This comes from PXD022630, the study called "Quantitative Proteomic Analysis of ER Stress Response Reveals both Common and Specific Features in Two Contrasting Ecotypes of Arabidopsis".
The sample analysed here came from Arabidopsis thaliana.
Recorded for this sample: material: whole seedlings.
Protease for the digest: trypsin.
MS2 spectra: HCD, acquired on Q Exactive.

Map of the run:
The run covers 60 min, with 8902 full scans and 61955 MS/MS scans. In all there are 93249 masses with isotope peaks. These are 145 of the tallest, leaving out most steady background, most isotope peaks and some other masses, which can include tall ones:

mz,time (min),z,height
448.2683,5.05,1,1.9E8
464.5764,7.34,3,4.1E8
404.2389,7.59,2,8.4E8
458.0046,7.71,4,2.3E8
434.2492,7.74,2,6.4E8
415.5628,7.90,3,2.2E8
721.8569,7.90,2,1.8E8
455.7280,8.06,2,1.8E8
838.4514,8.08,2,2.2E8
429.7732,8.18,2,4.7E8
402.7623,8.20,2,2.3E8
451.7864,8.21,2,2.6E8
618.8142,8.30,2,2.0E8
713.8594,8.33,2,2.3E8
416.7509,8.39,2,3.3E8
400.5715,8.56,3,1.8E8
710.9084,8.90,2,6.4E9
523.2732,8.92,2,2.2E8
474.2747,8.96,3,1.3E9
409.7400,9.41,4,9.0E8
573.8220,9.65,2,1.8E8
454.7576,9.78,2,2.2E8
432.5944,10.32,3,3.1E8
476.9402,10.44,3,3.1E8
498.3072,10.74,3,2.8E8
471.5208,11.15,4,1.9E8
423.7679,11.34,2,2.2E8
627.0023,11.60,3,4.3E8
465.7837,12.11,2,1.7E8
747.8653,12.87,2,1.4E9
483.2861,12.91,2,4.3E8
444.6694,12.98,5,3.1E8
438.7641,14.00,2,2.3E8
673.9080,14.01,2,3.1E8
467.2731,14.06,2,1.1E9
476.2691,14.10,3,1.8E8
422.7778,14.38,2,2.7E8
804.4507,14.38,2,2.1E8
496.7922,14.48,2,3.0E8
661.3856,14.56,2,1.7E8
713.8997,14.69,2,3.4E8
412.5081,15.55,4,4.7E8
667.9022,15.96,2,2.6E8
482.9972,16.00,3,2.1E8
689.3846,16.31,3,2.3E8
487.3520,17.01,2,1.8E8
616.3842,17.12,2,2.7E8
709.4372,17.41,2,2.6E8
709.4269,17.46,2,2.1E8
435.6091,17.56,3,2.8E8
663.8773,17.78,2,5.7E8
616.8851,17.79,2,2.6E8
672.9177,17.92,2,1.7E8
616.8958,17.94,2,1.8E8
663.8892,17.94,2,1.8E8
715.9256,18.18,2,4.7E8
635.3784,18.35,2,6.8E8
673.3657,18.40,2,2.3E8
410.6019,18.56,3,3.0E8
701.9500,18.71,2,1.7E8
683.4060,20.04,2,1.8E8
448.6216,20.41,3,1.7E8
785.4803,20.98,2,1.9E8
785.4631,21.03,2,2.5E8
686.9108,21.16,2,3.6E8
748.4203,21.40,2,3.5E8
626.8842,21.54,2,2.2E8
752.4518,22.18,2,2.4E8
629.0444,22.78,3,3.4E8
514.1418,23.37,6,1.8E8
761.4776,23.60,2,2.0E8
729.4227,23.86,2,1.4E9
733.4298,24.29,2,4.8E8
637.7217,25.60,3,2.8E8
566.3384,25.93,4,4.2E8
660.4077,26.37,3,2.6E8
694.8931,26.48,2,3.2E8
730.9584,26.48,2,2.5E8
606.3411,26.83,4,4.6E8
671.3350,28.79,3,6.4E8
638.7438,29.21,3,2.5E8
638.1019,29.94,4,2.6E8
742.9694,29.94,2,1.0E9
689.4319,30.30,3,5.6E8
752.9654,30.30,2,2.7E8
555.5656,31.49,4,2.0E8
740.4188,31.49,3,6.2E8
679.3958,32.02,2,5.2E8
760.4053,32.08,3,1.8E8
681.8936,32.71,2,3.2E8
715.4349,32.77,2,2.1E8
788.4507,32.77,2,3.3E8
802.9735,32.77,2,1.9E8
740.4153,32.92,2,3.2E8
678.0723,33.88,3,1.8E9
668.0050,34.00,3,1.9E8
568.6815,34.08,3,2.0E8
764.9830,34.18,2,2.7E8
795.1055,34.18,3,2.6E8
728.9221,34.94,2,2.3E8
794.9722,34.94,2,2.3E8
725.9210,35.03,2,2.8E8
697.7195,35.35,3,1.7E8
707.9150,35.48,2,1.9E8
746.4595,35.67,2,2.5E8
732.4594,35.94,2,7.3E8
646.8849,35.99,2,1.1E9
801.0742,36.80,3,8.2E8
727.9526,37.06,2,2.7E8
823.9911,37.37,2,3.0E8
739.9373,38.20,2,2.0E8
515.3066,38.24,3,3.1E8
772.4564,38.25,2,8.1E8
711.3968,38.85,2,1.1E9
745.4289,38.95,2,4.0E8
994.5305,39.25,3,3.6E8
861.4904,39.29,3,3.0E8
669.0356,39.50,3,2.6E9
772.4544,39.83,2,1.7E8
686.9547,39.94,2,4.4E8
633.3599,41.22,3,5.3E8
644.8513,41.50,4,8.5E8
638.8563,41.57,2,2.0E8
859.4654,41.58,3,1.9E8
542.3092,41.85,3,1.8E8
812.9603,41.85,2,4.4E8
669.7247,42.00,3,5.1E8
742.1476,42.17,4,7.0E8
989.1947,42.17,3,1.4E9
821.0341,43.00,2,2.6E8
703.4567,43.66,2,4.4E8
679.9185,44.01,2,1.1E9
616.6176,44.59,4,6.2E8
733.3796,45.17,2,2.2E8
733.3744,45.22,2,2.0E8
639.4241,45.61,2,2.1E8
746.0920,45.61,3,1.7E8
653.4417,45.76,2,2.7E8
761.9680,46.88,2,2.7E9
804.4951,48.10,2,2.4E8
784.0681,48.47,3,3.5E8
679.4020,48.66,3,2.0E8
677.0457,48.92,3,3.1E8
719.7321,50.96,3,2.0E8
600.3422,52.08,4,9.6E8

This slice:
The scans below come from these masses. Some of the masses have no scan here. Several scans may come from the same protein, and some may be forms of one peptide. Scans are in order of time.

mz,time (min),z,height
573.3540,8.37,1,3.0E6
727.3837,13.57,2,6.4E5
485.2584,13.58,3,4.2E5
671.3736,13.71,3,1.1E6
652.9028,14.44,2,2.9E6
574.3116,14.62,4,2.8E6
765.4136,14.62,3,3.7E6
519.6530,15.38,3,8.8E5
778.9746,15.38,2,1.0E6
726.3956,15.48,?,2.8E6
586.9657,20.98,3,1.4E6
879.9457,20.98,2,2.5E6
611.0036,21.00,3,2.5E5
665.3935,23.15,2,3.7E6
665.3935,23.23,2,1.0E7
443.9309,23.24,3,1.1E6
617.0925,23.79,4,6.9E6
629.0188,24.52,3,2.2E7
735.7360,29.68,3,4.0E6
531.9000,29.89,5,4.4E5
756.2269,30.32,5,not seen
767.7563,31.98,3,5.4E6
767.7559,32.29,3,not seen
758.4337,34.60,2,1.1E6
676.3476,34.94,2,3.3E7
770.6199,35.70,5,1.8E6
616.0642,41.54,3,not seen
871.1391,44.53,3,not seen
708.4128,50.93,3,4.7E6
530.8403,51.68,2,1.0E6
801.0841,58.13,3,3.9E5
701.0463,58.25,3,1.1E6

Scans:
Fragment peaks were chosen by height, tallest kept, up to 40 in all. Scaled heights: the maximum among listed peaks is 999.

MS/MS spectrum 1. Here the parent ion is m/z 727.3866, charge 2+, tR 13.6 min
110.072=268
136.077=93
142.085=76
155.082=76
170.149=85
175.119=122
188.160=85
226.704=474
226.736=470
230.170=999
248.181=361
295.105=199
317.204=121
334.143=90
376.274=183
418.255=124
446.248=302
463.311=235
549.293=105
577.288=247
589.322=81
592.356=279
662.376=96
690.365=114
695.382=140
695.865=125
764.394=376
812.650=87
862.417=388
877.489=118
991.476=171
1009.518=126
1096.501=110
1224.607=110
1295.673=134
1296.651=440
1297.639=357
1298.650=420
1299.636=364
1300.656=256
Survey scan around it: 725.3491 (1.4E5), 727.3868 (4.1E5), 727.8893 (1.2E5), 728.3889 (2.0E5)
Peak labels:
  376.274 y(1)
  463.311 y(2)
  592.356 y(3)
  764.394 y(5)
  877.489 y(6)
  317.204 b(1)
  446.248 b(2)
  577.288 b(3)
  690.365 b(4)
  862.417 b(6)
  991.476 b(7)
  418.255 a(2)
  549.293 a(3)
  662.376 a(4)
  230.170 cleaved tag
ID: [+229.1629]-SEMLGDESK[+229.1629]
Confidence: 90%
Protein: hypothetical protein (AT9943_LOCUS4307, A0A7G2E2D3)

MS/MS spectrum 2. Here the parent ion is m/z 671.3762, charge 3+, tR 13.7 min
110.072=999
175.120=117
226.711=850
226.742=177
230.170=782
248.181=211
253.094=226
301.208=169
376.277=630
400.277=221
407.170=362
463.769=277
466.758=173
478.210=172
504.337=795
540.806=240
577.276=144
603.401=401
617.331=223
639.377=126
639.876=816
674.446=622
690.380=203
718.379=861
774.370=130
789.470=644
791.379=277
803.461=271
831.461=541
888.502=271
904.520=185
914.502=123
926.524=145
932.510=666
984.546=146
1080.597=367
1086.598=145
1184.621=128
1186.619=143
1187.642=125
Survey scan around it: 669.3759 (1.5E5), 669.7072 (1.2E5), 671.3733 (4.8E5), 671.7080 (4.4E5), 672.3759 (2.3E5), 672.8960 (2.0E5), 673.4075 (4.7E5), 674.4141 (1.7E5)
Peak labels:
  376.277 y(1)
  504.337 y(2)
  603.401 y(3)
  674.446 y(4)
  789.470 y(5)
  926.524 y(6)
  463.769 y(6) 2+
  1080.597 y(8)
  540.806 y(8) 2+
  301.208 b(1)
  400.277 b(2)
  617.331 b(4)
  718.379 b(5)
  831.461 b(6)
  932.510 b(7)
  914.502 b(7)-H2O
  690.380 a(5)
  803.461 a(6)
  904.520 a(7)
  253.094 int HD
  407.170 int PGHD
  478.210 int PGHDA
  577.276 int PGHDAV
  110.072 H immonium
  230.170 cleaved tag
ID: [+229.1629]-AVC[+57.0215]GTLTPGHDAVQK[+229.1629]
Confidence: 99%
Protein: ATP-dependent zinc metalloprotease FTSH 2, chloroplastic (FTSH2, O80860)

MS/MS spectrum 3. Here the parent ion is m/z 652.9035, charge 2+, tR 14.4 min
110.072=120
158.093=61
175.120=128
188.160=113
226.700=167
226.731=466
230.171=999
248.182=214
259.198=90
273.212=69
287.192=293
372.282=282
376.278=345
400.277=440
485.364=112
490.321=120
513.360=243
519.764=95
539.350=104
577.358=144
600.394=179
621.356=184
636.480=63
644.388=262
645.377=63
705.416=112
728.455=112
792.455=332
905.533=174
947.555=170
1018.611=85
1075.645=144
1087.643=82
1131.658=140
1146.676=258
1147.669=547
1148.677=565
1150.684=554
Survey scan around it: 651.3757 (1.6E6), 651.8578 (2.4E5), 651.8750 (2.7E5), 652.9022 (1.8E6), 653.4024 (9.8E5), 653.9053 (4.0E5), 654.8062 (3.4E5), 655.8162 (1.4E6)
Peak labels:
  376.278 y(1)
  490.321 y(2)
  577.358 y(3)
  705.416 y(4)
  792.455 y(5)
  905.533 y(6)
  1018.611 y(7)
  287.192 b(1)
  400.277 b(2)
  513.360 b(3)
  600.394 b(4)
  728.455 b(5)
  259.198 a(1)
  372.282 a(2)
  485.364 a(3)
  644.388 precursor-NH3 2+
  230.171 cleaved tag
ID: [+229.1629]-GLLSQSNK[+229.1629]
Confidence: 99%
Protein: At2g32380 (At2g32380, Q9ZV66)

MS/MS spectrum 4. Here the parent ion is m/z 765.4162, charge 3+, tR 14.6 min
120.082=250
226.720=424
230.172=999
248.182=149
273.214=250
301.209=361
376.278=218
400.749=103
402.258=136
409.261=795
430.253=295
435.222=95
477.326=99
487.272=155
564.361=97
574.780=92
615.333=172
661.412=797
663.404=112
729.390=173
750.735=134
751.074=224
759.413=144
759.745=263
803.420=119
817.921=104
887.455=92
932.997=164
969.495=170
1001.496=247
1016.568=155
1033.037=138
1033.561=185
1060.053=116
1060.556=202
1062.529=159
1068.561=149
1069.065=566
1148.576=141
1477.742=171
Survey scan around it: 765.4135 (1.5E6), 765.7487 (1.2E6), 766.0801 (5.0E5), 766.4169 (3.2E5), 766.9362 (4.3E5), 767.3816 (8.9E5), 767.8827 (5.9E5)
Peak labels:
  376.278 y(1)
  477.326 y(2)
  564.361 y(3)
  661.412 y(4)
  409.261 y(5) 2+
  932.997 y(15) 2+
  301.209 b(1)
  430.253 b(2)
  487.272 b(3)
  615.333 b(4)
  729.390 b(5)
  887.455 b(7)
  1001.496 b(8)
  1148.576 b(9)
  1477.742 b(12)
  400.749 y(5)-NH3 2+
  1016.568 y(7)-NH3
  273.214 a(1)
  402.258 a(2)
  759.413 precursor-H2O 3+
  759.745 precursor-NH3 3+
  120.082 F immonium
  230.172 cleaved tag
ID: [+229.1629]-AEGQNTGNFLTDRPSTK[+229.1629]
Confidence: 90%
Could also be: [+229.1629]-AEGQNTGNFITDRPSTK[+229.1629] 10%
Protein: Protein SPIRAL1 (SPR1, Q9SJW3) (or a close relative)

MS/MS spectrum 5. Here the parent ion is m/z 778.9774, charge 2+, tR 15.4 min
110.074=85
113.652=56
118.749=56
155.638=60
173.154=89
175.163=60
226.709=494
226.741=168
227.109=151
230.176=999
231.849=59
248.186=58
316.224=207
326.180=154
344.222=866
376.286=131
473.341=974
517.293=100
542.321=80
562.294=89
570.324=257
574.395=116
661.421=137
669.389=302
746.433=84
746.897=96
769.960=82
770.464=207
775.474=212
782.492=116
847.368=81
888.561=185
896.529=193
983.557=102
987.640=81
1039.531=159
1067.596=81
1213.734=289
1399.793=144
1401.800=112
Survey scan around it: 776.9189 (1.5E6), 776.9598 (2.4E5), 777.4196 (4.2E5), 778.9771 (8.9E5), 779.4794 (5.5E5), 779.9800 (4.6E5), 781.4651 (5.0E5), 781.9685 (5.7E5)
Peak labels:
  376.286 y(1)
  473.341 y(2)
  574.395 y(3)
  661.421 y(4)
  775.474 y(5)
  888.561 y(6)
  987.640 y(7)
  1213.734 y(9)
  344.222 b(1)
  570.324 b(3)
  669.389 b(4)
  782.492 b(5)
  896.529 b(6)
  983.557 b(7)
  1067.596 b(8)-NH3
  316.224 a(1)
  542.321 a(3)
  770.464 precursor-NH3 2+
  227.109 int PE
  326.180 int PEV
  230.176 cleaved tag
ID: [+229.1629]-NPEVLNSTPK[+229.1629]
Confidence: 90%
Protein: Pyruvate dehydrogenase E1 component subunit alpha (AT9943_LOCUS7, A0A7G2DRX4)

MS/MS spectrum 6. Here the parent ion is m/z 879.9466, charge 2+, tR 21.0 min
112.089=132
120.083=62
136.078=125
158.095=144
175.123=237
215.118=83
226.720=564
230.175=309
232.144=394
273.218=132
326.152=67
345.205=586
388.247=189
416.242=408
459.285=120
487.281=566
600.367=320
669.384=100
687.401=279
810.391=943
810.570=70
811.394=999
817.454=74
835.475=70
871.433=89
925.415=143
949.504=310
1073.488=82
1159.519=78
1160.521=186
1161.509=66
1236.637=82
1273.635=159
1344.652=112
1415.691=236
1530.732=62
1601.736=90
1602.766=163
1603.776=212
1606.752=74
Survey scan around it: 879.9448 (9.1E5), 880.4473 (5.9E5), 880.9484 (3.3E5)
Peak labels:
  175.123 y(1)
  232.144 y(2)
  810.391 y(7)
  925.415 y(8)
  1159.519 y(10)
  345.205 b(1)
  416.242 b(2)
  487.281 b(3)
  600.367 b(4)
  687.401 b(5)
  949.504 b(7)
  158.095 y(1)-NH3
  215.118 y(2)-NH3
  669.384 b(5)-H2O
  388.247 a(2)
  459.285 a(3)
  871.433 precursor-NH3 2+
  112.089 R-NH3 immonium
  120.083 F immonium
  136.078 Y immonium
  230.175 cleaved tag
ID: [+229.1629]-DAALSFN[+0.9840]GTQYEGR
Confidence: 99%
Protein: Pyruvate dehydrogenase E1 component subunit alpha (AT9943_LOCUS7, A0A7G2DRX4)

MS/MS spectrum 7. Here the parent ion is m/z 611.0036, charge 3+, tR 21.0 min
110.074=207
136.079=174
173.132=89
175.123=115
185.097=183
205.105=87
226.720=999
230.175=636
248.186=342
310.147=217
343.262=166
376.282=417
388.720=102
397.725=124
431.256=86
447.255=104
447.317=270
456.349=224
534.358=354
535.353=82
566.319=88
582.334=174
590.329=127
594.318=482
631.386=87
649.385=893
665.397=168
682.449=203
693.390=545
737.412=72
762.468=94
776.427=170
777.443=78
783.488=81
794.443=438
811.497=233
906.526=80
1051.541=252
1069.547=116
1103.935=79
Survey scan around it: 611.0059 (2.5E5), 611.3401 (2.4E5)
Peak labels:
  376.282 y(1)
  447.317 y(2)
  534.358 y(3)
  649.385 y(4)
  762.468 y(5)
  906.526 y(7)
  431.256 b(3)
  594.318 b(4)
  693.390 b(5)
  794.443 b(6)
  1069.547 b(9)
  631.386 y(4)-H2O
  776.427 b(6)-H2O
  1051.541 b(9)-H2O
  566.319 a(4)
  665.397 a(5)
  136.079 Y immonium
  230.175 cleaved tag
  535.353 y(3) 13C
  777.443 b(6)-H2O 13C
ID: [+229.1629]-GSGYVTMGSIN[+0.9840]SAK[+229.1629]
Confidence: 99%
Protein: Pyruvate dehydrogenase E1 component subunit alpha (AT9943_LOCUS7, A0A7G2DRX4)

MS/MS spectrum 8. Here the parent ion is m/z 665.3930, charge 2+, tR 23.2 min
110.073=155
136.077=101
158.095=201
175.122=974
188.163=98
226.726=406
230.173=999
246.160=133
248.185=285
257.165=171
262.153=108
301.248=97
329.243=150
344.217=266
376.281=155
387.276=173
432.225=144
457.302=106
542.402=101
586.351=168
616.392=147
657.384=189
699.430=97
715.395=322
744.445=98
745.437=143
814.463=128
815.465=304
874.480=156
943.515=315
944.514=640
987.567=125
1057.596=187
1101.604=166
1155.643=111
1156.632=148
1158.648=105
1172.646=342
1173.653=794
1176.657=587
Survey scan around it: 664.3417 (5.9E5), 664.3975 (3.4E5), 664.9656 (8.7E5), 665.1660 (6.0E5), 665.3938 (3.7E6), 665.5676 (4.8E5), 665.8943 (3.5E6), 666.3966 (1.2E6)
Peak labels:
  175.122 y(1)
  387.276 y(3)
  744.445 y(6)
  344.217 b(1)
  457.302 b(2)
  586.351 b(3)
  715.395 b(4)
  814.463 b(5)
  943.515 b(6)
  1155.643 b(8)
  158.095 y(1)-NH3
  257.165 y(2)-NH3
  230.173 cleaved tag
  1156.632 b(8) 13C
ID: [+229.1629]-NLEEVEIVR
Confidence: 99%
Protein: glutathione transferase (AXX17_At2g25570, A0A178VUI4)

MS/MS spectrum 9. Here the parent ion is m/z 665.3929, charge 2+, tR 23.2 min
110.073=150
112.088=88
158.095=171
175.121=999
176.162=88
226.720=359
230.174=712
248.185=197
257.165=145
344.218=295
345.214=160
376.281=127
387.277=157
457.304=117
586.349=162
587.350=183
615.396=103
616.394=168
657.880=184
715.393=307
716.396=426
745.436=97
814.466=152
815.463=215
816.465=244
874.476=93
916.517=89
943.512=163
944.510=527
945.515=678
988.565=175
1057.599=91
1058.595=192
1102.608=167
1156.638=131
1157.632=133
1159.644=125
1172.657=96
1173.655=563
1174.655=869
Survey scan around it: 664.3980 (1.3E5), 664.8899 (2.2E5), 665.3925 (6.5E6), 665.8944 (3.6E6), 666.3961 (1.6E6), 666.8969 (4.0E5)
Same precursor as scan 8 and at about the same time. Shared peaks include that scan's b(1), b(2), b(3), b(4), b(5), b(6), y(1) and y(3).
Peak labels:
  175.121 y(1)
  387.277 y(3)
  615.396 y(5)
  344.218 b(1)
  457.304 b(2)
  586.349 b(3)
  715.393 b(4)
  814.466 b(5)
  943.512 b(6)
  158.095 y(1)-NH3
  257.165 y(2)-NH3
  112.088 R-NH3 immonium
  230.174 cleaved tag
ID: [+229.1629]-NLEEVEIVR
Confidence: 99%
Protein: glutathione transferase (AXX17_At2g25570, A0A178VUI4)

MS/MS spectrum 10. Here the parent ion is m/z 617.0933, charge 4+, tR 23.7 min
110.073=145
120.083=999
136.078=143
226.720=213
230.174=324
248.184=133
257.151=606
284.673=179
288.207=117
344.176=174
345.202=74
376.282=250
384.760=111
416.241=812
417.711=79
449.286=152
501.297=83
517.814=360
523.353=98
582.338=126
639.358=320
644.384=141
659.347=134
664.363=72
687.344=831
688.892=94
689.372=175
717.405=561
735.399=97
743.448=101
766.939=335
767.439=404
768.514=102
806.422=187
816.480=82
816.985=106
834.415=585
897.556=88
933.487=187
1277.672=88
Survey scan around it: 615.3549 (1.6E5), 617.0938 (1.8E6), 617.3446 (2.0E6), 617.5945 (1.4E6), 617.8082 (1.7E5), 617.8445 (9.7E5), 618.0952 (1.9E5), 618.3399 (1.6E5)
Peak labels:
  376.282 y(1)
  735.399 y(4)
  834.415 y(5)
  417.711 y(5) 2+
  933.487 y(6)
  689.372 b(4)
  717.405 b(8) 2+
  766.939 b(9) 2+
  816.480 b(10) 2+
  644.384 b(7)-NH3 2+
  230.174 cleaved tag
  767.439 b(9) 2+ 13C
  816.985 b(10) 2+ 13C
ID: [+229.1629]-ATTWK[+229.1629]EEEVVVDDEK[+229.1629]
Confidence: 60%
Protein: Lysine-specific demethylase JMJ26 (JMJ26, C0SUU8), if the peptide is right

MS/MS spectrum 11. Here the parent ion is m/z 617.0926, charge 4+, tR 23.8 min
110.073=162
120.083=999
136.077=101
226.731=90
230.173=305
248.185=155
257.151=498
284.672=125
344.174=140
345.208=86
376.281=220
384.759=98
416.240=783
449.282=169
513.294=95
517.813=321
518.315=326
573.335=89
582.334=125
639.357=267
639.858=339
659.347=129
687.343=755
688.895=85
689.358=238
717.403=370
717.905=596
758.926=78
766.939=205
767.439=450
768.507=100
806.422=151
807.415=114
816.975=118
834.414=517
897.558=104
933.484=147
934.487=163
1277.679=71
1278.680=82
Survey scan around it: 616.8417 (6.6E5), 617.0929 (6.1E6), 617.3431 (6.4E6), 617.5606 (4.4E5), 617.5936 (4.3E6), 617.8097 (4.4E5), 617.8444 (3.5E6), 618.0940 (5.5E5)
Peak labels:
  376.281 y(1)
  834.414 y(5)
  933.484 y(6)
  689.358 b(4)
  717.403 b(8) 2+
  766.939 b(9) 2+
  807.415 b(10)-H2O 2+
  230.173 cleaved tag
  717.905 b(8) 2+ 13C
  934.487 y(6) 13C
ID: [+229.1629]-ATTWK[+229.1629]EEEVVVDDEK[+229.1629]
Confidence: 55%
Could also be: [+229.1629]-MASLGVSEMLGTPLNFRAVSR 5%
Protein: Lysine-specific demethylase JMJ26 (JMJ26, C0SUU8), if the peptide is right

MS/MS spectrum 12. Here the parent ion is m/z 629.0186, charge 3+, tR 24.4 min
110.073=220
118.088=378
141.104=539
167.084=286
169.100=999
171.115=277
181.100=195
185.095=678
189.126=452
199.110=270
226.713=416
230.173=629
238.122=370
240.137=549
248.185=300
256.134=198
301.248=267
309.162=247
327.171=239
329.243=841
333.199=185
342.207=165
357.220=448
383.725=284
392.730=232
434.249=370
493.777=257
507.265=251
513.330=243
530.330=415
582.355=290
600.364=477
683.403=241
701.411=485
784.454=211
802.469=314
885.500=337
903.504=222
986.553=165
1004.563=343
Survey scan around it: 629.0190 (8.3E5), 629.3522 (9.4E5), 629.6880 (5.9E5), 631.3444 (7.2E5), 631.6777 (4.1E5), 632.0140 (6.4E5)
Peak labels:
  118.088 y(1)
  189.126 y(2)
  357.220 y(4)
  329.243 b(1)
  513.330 b(3)
  600.364 b(4)
  701.411 b(5)
  802.469 b(6)
  903.504 b(7)
  1004.563 b(8)
  171.115 y(2)-H2O
  582.355 b(4)-H2O
  683.403 b(5)-H2O
  784.454 b(6)-H2O
  885.500 b(7)-H2O
  986.553 b(8)-H2O
  301.248 a(1)
  141.104 int PA-CO
  167.084 int PS-H2O
  169.100 int PA
  181.100 int TP-H2O
  185.095 int PS
  199.110 int TP
  238.122 int PAS-H2O
  240.137 int PAA
  256.134 int PAS
  327.171 int PASA
  230.173 cleaved tag
ID: [+229.1629]-VPSSTTTTPASAPTPAAV
Confidence: 99%
Protein: ATP-dependent zinc metalloprotease FTSH 2, chloroplastic (FTSH2, O80860)

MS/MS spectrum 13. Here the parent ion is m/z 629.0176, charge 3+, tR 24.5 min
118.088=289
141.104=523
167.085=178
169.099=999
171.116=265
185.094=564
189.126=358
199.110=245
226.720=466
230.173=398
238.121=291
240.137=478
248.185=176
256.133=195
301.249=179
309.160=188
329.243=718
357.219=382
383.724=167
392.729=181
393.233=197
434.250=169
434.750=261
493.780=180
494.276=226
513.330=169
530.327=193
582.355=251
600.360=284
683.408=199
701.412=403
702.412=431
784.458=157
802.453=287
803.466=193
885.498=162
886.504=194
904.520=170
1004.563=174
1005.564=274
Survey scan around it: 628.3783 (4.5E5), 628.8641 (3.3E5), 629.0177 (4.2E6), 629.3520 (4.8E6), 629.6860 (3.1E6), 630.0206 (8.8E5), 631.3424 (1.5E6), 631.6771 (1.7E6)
The same precursor as scan 12 and at about the same time. Shared peaks include that scan's b(1), b(3), b(4), b(5), b(8), y(1), y(2) and y(4).
Peak labels:
  118.088 y(1)
  189.126 y(2)
  357.219 y(4)
  329.243 b(1)
  513.330 b(3)
  600.360 b(4)
  701.412 b(5)
  1004.563 b(8)
  171.116 y(2)-H2O
  582.355 b(4)-H2O
  683.408 b(5)-H2O
  784.458 b(6)-H2O
  885.498 b(7)-H2O
  301.249 a(1)
  238.121 int PAS-H2O
  240.137 int PAA
  256.133 int PAS
  230.173 cleaved tag
ID: [+229.1629]-VPSSTTTTPASAPTPAAV
Confidence: 99%
Protein: ATP-dependent zinc metalloprotease FTSH 2, chloroplastic (FTSH2, O80860)

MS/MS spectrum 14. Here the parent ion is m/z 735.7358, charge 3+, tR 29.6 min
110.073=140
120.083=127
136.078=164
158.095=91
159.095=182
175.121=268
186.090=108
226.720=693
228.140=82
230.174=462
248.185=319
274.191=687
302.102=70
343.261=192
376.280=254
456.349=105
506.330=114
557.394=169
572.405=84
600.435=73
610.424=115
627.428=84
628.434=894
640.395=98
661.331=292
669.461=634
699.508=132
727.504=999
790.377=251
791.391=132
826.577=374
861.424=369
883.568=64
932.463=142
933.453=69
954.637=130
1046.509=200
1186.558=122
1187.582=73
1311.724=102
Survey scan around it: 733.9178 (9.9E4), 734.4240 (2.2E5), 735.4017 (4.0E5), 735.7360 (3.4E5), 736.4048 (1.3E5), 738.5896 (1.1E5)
Peak labels:
  175.121 y(1)
  274.191 y(2)
  661.331 y(6)
  790.377 y(7)
  861.424 y(8)
  932.463 y(9)
  1046.509 y(10)
  343.261 b(1)
  456.349 b(2)
  557.394 b(3)
  628.434 b(4)
  727.504 b(5)
  826.577 b(6)
  954.637 b(7)
  158.095 y(1)-NH3
  1186.558 y(12)-CH4SO
  610.424 b(4)-H2O
  600.435 a(4)
  699.508 a(5)
  186.090 int QG
  228.140 int VQ
  230.174 cleaved tag
  791.391 y(7) 13C
  933.453 y(9) 13C
ID: [+229.1629]-ILTAVVQGM[+15.9949]NAAEGNTDVR as its M+1 isotope
Confidence: 99%
Protein: Importin subunit beta-1 (KPNB1, Q9FJD4)

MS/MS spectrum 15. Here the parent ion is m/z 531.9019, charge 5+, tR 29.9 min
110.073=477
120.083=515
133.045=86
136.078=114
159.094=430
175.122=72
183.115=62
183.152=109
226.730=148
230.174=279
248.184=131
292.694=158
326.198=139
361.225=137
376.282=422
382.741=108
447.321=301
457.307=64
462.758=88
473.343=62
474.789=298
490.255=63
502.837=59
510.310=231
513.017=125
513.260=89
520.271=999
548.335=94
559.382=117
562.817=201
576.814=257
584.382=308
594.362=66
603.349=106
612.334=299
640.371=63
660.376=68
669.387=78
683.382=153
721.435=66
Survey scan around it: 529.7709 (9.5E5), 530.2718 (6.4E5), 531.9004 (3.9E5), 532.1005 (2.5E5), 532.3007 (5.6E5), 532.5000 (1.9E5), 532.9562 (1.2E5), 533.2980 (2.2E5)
Peak labels:
  376.282 y(1)
  447.321 y(2)
  584.382 y(3)
  292.694 y(3) 2+
  721.435 y(4)
  361.225 y(4) 2+
  474.789 y(7) 2+
  510.310 y(8) 2+
  603.349 y(9) 2+
  660.376 y(10) 2+
  457.307 b(2)
  594.362 b(3)
  326.198 b(4) 2+
  382.741 b(5) 2+
  462.758 b(6) 2+
  520.271 b(7) 2+
  576.814 b(8) 2+
  612.334 b(9) 2+
  110.073 H immonium
  133.045 C(cam) immonium
  159.094 W immonium
  230.174 cleaved tag
ID: [+229.1629]-LNHGLC[+57.0215]DIAINWAGGLHHAK[+229.1629]
Confidence: 99%
Protein: Histone deacetylase 19 (HDA19, O22446)

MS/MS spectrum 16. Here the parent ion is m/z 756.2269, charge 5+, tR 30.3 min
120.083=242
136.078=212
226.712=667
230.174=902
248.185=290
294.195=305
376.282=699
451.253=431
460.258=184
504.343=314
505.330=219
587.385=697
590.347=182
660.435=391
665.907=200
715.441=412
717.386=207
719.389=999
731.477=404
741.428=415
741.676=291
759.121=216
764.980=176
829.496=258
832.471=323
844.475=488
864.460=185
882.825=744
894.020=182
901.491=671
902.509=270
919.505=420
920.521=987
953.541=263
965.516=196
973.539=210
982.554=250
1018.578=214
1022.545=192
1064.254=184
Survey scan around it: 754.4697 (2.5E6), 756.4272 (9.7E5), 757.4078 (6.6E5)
Peak labels:
  376.282 y(1)
  587.385 y(3)
  294.195 y(3) 2+
  973.539 y(7)
  665.907 y(8) 2+
  715.441 y(9) 2+
  764.980 y(10) 2+
  829.496 y(11) 2+
  894.020 y(12) 2+
  844.475 y(16) 3+
  882.825 y(17) 3+
  920.521 y(18) 3+
  953.541 y(19) 3+
  982.554 y(20) 3+
  590.347 b(4)
  719.389 b(5)
  832.471 b(6)
  919.505 b(7)
  1018.578 b(8)
  1064.254 b(23) 3+
  901.491 b(7)-H2O
  230.174 cleaved tag
  902.509 b(7)-H2O 13C
ID: [+229.1629]-VSSSELSVLDEEK[+229.1629]EEEVVK[+229.1629]GEAEPNK[+229.1629]
Confidence: 98%
Protein: Pyruvate dehydrogenase E1 component subunit alpha (AT9943_LOCUS7, A0A7G2DRX4)

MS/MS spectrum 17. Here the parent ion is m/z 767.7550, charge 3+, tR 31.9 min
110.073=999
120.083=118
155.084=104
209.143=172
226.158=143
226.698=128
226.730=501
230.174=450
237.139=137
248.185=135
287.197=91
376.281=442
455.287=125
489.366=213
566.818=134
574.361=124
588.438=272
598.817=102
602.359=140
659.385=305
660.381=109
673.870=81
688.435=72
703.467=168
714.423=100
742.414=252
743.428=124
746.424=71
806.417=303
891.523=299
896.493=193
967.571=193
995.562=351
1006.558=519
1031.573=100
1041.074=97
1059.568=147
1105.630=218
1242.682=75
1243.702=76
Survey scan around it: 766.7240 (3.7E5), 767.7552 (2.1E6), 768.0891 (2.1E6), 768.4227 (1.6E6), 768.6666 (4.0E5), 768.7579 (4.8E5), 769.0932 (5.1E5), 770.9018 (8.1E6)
Peak labels:
  376.281 y(1)
  489.366 y(2)
  588.438 y(3)
  703.467 y(4)
  891.523 y(6)
  1006.558 y(7)
  1105.630 y(8)
  1242.682 y(9)
  287.197 b(1)
  455.287 b(3)
  602.359 b(4)
  659.385 b(5)
  806.417 b(6)
  1059.568 b(9)
  598.817 b(10) 2+
  742.414 b(6)-CH4SO
  896.493 b(8)-CH4SO
  995.562 b(9)-CH4SO
  574.361 a(4)
  1031.573 a(9)
  746.424 precursor-CH4SO 3+
  155.084 int PG
  209.143 int VH-CO
  237.139 int VH
  110.073 H immonium
  120.083 F immonium
  230.174 cleaved tag
  660.381 b(5) 13C
  743.428 b(6)-CH4SO 13C
  1243.702 y(9) 13C
ID: [+229.1629]-GPAFGM[+15.9949]PGVHVDGMDVLK[+229.1629]
Confidence: 99%
Protein: Pyruvate dehydrogenase E1 component subunit alpha (AT9943_LOCUS7, A0A7G2DRX4)

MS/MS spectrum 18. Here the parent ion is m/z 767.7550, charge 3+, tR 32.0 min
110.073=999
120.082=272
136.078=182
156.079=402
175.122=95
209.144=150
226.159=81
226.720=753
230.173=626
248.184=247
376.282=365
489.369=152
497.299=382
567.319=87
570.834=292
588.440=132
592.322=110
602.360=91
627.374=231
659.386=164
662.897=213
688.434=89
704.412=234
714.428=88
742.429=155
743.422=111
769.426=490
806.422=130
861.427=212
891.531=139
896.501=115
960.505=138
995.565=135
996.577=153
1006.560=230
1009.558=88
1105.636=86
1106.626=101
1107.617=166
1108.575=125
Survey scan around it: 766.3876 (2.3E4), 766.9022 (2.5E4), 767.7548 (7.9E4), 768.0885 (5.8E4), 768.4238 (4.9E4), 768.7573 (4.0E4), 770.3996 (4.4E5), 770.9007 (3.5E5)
The same precursor as scan 17 and at about the same time. Recurring here: scan 17's b(5), b(6), y(1), y(2), y(3), y(6), y(7) and y(8).
Peak labels:
  376.282 y(1)
  489.369 y(2)
  588.440 y(3)
  891.531 y(6)
  1006.560 y(7)
  1105.636 y(8)
  602.360 b(4)
  659.386 b(5)
  806.422 b(6)
  960.505 b(8)
  742.429 b(6)-CH4SO
  896.501 b(8)-CH4SO
  995.565 b(9)-CH4SO
  110.073 H immonium
  120.082 F immonium
  230.173 cleaved tag
  743.422 b(6)-CH4SO 13C
  996.577 b(9)-CH4SO 13C
  1106.626 y(8) 13C
ID: [+229.1629]-GPAFGM[+15.9949]PGVHVDGMDVLK[+229.1629]
Confidence: 99%
Protein: Pyruvate dehydrogenase E1 component subunit alpha (AT9943_LOCUS7, A0A7G2DRX4)

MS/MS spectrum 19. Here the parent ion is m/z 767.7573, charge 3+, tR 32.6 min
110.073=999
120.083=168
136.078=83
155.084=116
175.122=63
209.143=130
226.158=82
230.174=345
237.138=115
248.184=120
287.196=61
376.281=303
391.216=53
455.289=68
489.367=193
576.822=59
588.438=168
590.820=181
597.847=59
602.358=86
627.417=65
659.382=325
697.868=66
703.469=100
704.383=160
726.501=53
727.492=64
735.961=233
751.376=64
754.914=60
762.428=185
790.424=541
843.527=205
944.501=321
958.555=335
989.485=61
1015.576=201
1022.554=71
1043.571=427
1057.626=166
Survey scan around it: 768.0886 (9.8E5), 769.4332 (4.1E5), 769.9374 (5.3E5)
The same precursor as scan 17. A modification may sit on another residue here, which would move the fragments between the two sites. Shared peaks include scan 17's b(1), b(3), b(4), b(5), y(1), y(2), y(3) and y(4).
Peak labels:
  376.281 y(1)
  489.367 y(2)
  588.438 y(3)
  703.469 y(4)
  1022.554 y(7)
  287.196 b(1)
  455.289 b(3)
  602.358 b(4)
  659.382 b(5)
  790.424 b(6)
  944.501 b(8)
  1043.571 b(9)
  590.820 b(10) 2+
  697.868 b(12) 2+
  843.527 y(6)-CH4SO
  958.555 y(7)-CH4SO
  1057.626 y(8)-CH4SO
  762.428 a(6)
  1015.576 a(9)
  155.084 int PG
  209.143 int VH-CO
  237.138 int VH
  391.216 int PGVH
  110.073 H immonium
  120.083 F immonium
  230.174 cleaved tag
ID: [+229.1629]-GPAFGMPGVHVDGM[+15.9949]DVLK[+229.1629]
Confidence: 99%
Protein: Pyruvate dehydrogenase E1 component subunit alpha (AT9943_LOCUS7, A0A7G2DRX4)

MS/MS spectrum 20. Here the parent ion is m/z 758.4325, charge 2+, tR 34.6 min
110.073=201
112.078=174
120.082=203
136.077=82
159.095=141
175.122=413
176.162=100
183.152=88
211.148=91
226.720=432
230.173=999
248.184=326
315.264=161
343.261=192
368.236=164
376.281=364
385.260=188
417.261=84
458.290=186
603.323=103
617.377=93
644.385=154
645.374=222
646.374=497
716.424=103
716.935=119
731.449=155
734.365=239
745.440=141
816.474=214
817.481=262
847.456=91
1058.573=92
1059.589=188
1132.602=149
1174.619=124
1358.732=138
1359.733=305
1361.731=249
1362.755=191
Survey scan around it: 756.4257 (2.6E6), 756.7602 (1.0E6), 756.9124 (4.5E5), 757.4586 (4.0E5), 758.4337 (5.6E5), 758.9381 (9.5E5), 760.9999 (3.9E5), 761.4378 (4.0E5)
Peak labels:
  175.122 y(1)
  385.260 y(3)
  1058.573 y(9)
  343.261 b(1)
  458.290 b(2)
  745.440 b(5)
  816.474 b(6)
  368.236 y(3)-NH3
  315.264 a(1)
  159.095 W immonium
  230.173 cleaved tag
ID: [+229.1629]-LDSSLAWEPIR
Confidence: 99%
Protein: Uncharacterized protein (At1g59710, A0A384L969)

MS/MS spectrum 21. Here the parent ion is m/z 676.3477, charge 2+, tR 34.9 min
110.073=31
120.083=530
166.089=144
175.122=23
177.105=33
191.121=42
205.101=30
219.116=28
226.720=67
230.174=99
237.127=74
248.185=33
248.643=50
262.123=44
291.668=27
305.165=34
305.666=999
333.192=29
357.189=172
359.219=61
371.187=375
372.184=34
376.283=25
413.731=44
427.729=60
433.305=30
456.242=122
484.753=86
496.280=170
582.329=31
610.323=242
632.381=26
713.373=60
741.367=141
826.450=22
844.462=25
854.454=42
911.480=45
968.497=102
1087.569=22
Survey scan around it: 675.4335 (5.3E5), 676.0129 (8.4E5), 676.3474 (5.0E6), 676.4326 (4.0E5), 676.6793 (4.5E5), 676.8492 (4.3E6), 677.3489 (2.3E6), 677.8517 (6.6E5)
Peak labels:
  166.089 y(1)
  237.127 y(2)
  359.219 b(1)
  496.280 b(2)
  610.323 b(3)
  741.367 b(4)
  854.454 b(5)
  427.729 b(5) 2+
  911.480 b(6)
  456.242 b(6) 2+
  968.497 b(7)
  484.753 b(7) 2+
  219.116 y(2)-H2O
  582.329 a(3)
  713.373 a(4)
  826.450 a(5)
  177.105 int GF-CO
  205.101 int GF
  262.123 int GGF
  110.073 H immonium
  120.083 F immonium
  230.174 cleaved tag
ID: [+229.1629]-EHNMLGGFAF
Confidence: 99%
Protein: Pyruvate dehydrogenase E1 component subunit alpha (AT9943_LOCUS7, A0A7G2DRX4)

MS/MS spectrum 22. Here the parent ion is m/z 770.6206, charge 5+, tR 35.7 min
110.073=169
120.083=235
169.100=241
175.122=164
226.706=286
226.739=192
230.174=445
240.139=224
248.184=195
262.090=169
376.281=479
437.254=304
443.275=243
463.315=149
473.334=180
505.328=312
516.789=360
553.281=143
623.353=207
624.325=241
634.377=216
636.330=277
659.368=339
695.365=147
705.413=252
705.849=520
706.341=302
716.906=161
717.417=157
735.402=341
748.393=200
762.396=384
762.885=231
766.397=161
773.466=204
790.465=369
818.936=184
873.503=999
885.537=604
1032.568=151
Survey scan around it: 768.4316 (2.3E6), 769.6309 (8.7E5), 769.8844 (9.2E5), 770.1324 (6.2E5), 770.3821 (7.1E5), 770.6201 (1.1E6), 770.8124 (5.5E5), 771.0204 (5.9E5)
Peak labels:
  376.281 y(1)
  505.328 y(2)
  634.377 y(3)
  705.413 y(4)
  873.503 y(6)
  437.254 y(6) 2+
  659.368 b(4)
  885.537 b(6)
  1032.568 b(7)
  169.100 int AP
  240.139 int AAP
  262.090 int M[+15.9949]N
  230.174 cleaved tag
ID: [+229.1629]-NVTDLIM[+15.9949]NVGAGGGGGAPVAAAAPAAGGGAAAAAPAAEEK[+229.1629] as its M+1 isotope
Confidence: 60%
Protein: Pyruvate dehydrogenase E1 component subunit alpha (AT9943_LOCUS7, A0A7G2DRX4), if the peptide is right

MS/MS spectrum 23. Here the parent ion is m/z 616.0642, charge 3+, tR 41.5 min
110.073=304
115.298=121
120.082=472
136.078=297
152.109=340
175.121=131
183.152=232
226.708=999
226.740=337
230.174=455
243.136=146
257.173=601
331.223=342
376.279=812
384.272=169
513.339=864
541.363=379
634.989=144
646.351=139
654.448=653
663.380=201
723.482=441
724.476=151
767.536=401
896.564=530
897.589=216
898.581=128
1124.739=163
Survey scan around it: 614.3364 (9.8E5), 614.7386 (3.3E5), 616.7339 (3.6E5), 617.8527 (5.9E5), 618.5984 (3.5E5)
Peak labels:
  376.279 y(1)
  513.339 y(2)
  257.173 y(2) 2+
  723.482 y(4)
  331.223 b(1)
  541.363 b(3)
  654.448 b(4)
  767.536 b(5)
  896.564 b(6)
  243.136 int LE
  110.073 H immonium
  230.174 cleaved tag
  724.476 y(4) 13C
ID: [+229.1629]-TPLLLELNPLHK[+229.1629]
Confidence: 99%
Protein: glutathione transferase (AXX17_At2g25570, A0A178VUI4)

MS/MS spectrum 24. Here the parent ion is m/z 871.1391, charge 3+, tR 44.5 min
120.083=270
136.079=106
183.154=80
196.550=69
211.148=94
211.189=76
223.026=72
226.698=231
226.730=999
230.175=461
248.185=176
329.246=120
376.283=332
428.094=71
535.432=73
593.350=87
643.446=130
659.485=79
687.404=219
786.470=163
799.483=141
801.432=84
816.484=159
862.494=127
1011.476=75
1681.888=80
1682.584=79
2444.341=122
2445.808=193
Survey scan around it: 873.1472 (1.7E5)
Peak labels: none made
ID: no peptide assigned

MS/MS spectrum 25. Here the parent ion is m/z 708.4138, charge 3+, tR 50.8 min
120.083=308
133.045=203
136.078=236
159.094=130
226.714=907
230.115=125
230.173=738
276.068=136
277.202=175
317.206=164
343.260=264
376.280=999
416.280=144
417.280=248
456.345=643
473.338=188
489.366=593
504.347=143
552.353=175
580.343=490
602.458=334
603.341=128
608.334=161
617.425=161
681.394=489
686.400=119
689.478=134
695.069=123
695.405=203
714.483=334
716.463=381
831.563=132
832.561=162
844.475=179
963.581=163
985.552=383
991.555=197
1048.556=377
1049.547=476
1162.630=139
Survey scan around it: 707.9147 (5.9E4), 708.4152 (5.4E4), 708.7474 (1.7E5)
Peak labels:
  376.280 y(1)
  489.366 y(2)
  602.458 y(3)
  831.563 y(5)
  416.280 y(5) 2+
  343.260 b(1)
  456.345 b(2)
  716.463 b(4)
  1048.556 b(7)
  133.045 C(cam) immonium
  136.078 Y immonium
  230.173 cleaved tag
  1049.547 b(7) 13C
ID: [+229.1629]-ILPYC[+57.0215]DGIMTQLLK[+229.1629]
Confidence: 99%
Protein: Importin subunit beta-1 (KPNB1, Q9FJD4)

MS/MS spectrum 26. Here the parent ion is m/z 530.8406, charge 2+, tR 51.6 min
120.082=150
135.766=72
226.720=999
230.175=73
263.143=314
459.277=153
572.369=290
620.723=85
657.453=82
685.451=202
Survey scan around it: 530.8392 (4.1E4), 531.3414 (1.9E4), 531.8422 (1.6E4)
Peak labels:
  263.143 y(2)
  459.277 b(2)
  572.369 b(3)
  685.451 b(4)
  657.453 a(4)
  120.082 F immonium
  230.175 cleaved tag
ID: [+229.1629]-TQLLIPF
Confidence: 99%
Protein: Importin subunit beta-1 (KPNB1, Q9FJD4)

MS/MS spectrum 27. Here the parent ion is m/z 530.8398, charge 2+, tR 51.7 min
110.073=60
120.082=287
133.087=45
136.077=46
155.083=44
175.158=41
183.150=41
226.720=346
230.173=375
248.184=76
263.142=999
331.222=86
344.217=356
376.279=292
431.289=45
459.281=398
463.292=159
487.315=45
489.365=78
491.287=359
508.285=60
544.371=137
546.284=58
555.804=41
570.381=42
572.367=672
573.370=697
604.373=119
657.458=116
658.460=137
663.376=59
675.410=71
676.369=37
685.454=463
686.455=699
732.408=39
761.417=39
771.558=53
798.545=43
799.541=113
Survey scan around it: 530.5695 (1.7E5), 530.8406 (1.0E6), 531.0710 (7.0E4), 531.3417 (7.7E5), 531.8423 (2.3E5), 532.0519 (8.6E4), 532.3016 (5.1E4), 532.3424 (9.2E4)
Same precursor as scan 26 and at about the same time. Recurring here: scan 26's b(2), b(3), b(4) and y(2).
Peak labels:
  263.142 y(2)
  331.222 b(1)
  459.281 b(2)
  572.367 b(3)
  685.454 b(4)
  798.545 b(5)
  431.289 a(2)
  544.371 a(3)
  657.458 a(4)
  120.082 F immonium
  230.173 cleaved tag
ID: [+229.1629]-TQLLIPF
Confidence: 99%
Protein: Importin subunit beta-1 (KPNB1, Q9FJD4)

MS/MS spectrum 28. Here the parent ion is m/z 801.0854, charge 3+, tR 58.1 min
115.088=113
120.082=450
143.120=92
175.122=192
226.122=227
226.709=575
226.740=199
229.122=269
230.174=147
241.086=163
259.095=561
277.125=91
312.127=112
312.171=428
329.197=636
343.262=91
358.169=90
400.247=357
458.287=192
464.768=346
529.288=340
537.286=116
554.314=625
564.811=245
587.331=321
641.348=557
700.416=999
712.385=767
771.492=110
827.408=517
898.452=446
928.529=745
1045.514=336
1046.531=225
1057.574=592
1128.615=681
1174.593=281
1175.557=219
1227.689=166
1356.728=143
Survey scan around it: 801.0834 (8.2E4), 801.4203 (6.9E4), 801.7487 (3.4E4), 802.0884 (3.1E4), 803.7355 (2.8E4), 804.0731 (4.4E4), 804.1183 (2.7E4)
Peak labels:
  175.122 y(1)
  329.197 y(3)
  554.314 y(5)
  641.348 y(6)
  712.385 y(7)
  827.408 y(8)
  898.452 y(9)
  1045.514 y(10)
  343.262 b(1)
  458.287 b(2)
  587.331 b(3)
  700.416 b(4)
  928.529 b(6)
  1057.574 b(7)
  1128.615 b(8)
  1227.689 b(9)
  1356.728 b(10)
  312.171 y(3)-NH3
  537.286 y(5)-NH3
  226.122 int PQ
  229.122 int VE
  241.086 int EE-H2O
  259.095 int EE
  277.125 int EF
  358.169 int DEL
  120.082 F immonium
  230.174 cleaved tag
  1046.531 y(10) 13C
ID: [+229.1629]-IDELVEEAVEFADASPQPGR
Confidence: 99%
Protein: Pyruvate dehydrogenase E1 component subunit alpha (AT9943_LOCUS7, A0A7G2DRX4)

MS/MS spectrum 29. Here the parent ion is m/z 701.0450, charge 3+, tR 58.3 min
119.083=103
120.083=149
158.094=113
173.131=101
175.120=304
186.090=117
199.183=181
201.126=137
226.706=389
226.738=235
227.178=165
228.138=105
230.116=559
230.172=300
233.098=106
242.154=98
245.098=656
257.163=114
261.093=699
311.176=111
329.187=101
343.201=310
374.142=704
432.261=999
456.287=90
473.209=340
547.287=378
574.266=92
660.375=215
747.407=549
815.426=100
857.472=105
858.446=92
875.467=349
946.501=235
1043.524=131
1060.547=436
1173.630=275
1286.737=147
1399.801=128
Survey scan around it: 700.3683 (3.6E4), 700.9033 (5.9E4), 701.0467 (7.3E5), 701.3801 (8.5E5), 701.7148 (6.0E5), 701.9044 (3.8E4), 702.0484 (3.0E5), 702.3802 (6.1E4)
Peak labels:
  175.120 y(1)
  432.261 y(4)
  547.287 y(5)
  660.375 y(6)
  747.407 y(7)
  875.467 y(8)
  946.501 y(9)
  1060.547 y(10)
  1173.630 y(11)
  1399.801 y(13)
  245.098 b(2)
  374.142 b(3)
  473.209 b(4)
  574.266 b(5)
  158.094 y(1)-NH3
  257.163 y(2)-NH3
  858.446 y(8)-NH3
  1043.524 y(10)-NH3
  173.131 int VT-CO
  186.090 int NA
  199.183 int LL-CO
  201.126 int VT
  227.178 int LL
  228.138 int IN
  230.116 int TQ
  233.098 int ME-CO
  242.154 int QL
  261.093 int ME
  311.176 int VTQ-H2O
  329.187 int VTQ
  343.201 int TQL
  456.287 int TQLL
ID: [+42.0106]-AMEVTQLLINAQSIDGTVR
Confidence: 99%
Protein: Importin subunit beta-1 (KPNB1, Q9FJD4)

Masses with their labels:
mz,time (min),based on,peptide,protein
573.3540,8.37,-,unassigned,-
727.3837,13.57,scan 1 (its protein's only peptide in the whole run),[+229.1629]-SEMLGDESK[+229.1629],hypothetical protein (A0A7G2E2D3) (rests on one peptide)
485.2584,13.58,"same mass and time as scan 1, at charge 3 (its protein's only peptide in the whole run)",[+229.1629]-SEMLGDESK[+229.1629],hypothetical protein (A0A7G2E2D3) (rests on one peptide)
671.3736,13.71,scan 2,[+229.1629]-AVC[+57.0215]GTLTPGHDAVQK[+229.1629],FTSH2
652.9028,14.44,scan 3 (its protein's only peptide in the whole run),[+229.1629]-GLLSQSNK[+229.1629],At2g32380 (Q9ZV66) (rests on one peptide)
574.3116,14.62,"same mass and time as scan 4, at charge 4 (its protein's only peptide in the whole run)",[+229.1629]-AEGQNTGNFLTDRPSTK[+229.1629],SPR1 (or a close relative) (rests on one peptide)
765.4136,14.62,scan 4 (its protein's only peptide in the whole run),[+229.1629]-AEGQNTGNFLTDRPSTK[+229.1629],SPR1 (or a close relative) (rests on one peptide)
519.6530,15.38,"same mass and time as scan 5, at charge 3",[+229.1629]-NPEVLNSTPK[+229.1629],Pyruvate dehydrogenase E1 component subunit alpha (A0A7G2DRX4)
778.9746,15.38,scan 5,[+229.1629]-NPEVLNSTPK[+229.1629],Pyruvate dehydrogenase E1 component subunit alpha (A0A7G2DRX4)
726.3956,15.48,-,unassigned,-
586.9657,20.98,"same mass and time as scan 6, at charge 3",[+229.1629]-DAALSFN[+0.9840]GTQYEGR,Pyruvate dehydrogenase E1 component subunit alpha (A0A7G2DRX4)
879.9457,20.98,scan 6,[+229.1629]-DAALSFN[+0.9840]GTQYEGR,Pyruvate dehydrogenase E1 component subunit alpha (A0A7G2DRX4)
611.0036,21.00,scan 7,[+229.1629]-GSGYVTMGSIN[+0.9840]SAK[+229.1629],Pyruvate dehydrogenase E1 component subunit alpha (A0A7G2DRX4)
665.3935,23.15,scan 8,[+229.1629]-NLEEVEIVR,glutathione transferase (A0A178VUI4)
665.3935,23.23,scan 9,[+229.1629]-NLEEVEIVR,glutathione transferase (A0A178VUI4)
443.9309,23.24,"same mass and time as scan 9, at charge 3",[+229.1629]-NLEEVEIVR,glutathione transferase (A0A178VUI4)
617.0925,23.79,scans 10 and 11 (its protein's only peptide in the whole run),[+229.1629]-ATTWK[+229.1629]EEEVVVDDEK[+229.1629] (uncertain),"JMJ26, if the peptide is right (rests on one peptide)"
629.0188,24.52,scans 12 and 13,[+229.1629]-VPSSTTTTPASAPTPAAV,FTSH2
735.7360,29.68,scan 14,[+229.1629]-ILTAVVQGM[+15.9949]NAAEGNTDVR as its M+1 isotope,KPNB1
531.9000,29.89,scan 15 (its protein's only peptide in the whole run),[+229.1629]-LNHGLC[+57.0215]DIAINWAGGLHHAK[+229.1629],HDA19 (rests on one peptide)
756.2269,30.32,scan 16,[+229.1629]-VSSSELSVLDEEK[+229.1629]EEEVVK[+229.1629]GEAEPNK[+229.1629],Pyruvate dehydrogenase E1 component subunit alpha (A0A7G2DRX4)
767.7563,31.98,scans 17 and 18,[+229.1629]-GPAFGM[+15.9949]PGVHVDGMDVLK[+229.1629],Pyruvate dehydrogenase E1 component subunit alpha (A0A7G2DRX4)
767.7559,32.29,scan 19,[+229.1629]-GPAFGMPGVHVDGM[+15.9949]DVLK[+229.1629],Pyruvate dehydrogenase E1 component subunit alpha (A0A7G2DRX4)
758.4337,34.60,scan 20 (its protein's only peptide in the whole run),[+229.1629]-LDSSLAWEPIR,Uncharacterized protein (A0A384L969) (rests on one peptide)
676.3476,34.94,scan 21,[+229.1629]-EHNMLGGFAF,Pyruvate dehydrogenase E1 component subunit alpha (A0A7G2DRX4)
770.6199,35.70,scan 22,[+229.1629]-NVTDLIM[+15.9949]NVGAGGGGGAPVAAAAPAAGGGAAAAAPAAEEK[+229.1629] as its M+1 isotope (uncertain),"Pyruvate dehydrogenase E1 component subunit alpha (A0A7G2DRX4), if the peptide is right"
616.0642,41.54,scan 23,[+229.1629]-TPLLLELNPLHK[+229.1629],glutathione transferase (A0A178VUI4)
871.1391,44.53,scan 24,unassigned,-
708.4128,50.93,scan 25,[+229.1629]-ILPYC[+57.0215]DGIMTQLLK[+229.1629],KPNB1
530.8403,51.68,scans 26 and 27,[+229.1629]-TQLLIPF,KPNB1
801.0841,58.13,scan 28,[+229.1629]-IDELVEEAVEFADASPQPGR,Pyruvate dehydrogenase E1 component subunit alpha (A0A7G2DRX4)
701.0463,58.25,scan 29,[+42.0106]-AMEVTQLLINAQSIDGTVR,KPNB1

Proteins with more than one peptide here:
- Scans 2, 12 and 13: 2 peptides of ATP-dependent zinc metalloprotease FTSH 2, chloroplastic (FTSH2, O80860). These scans cover residues 493-507 and 678-695 of its 695 residues.
- Scans 5, 6, 7, 16, 17, 18, 19, 21 and 28: 7 peptides of Pyruvate dehydrogenase E1 component subunit alpha (AT9943_LOCUS7, A0A7G2DRX4). These scans cover residues 292-301, 387-404, 483-502, 609-634, 692-705, 736-745 and 809-822 of its 835 residues. Scan 22 may belong here too.
- Scans 8, 9 and 23: 2 peptides of glutathione transferase (AXX17_At2g25570, A0A178VUI4). These scans cover residues 44-55 and 193-201 of its 224 residues.
- Scans 14, 25, 26, 27 and 29: 4 peptides of Importin subunit beta-1 (KPNB1, Q9FJD4). These scans cover residues 2-20, 175-193, 683-696 and 782-788 of its 870 residues.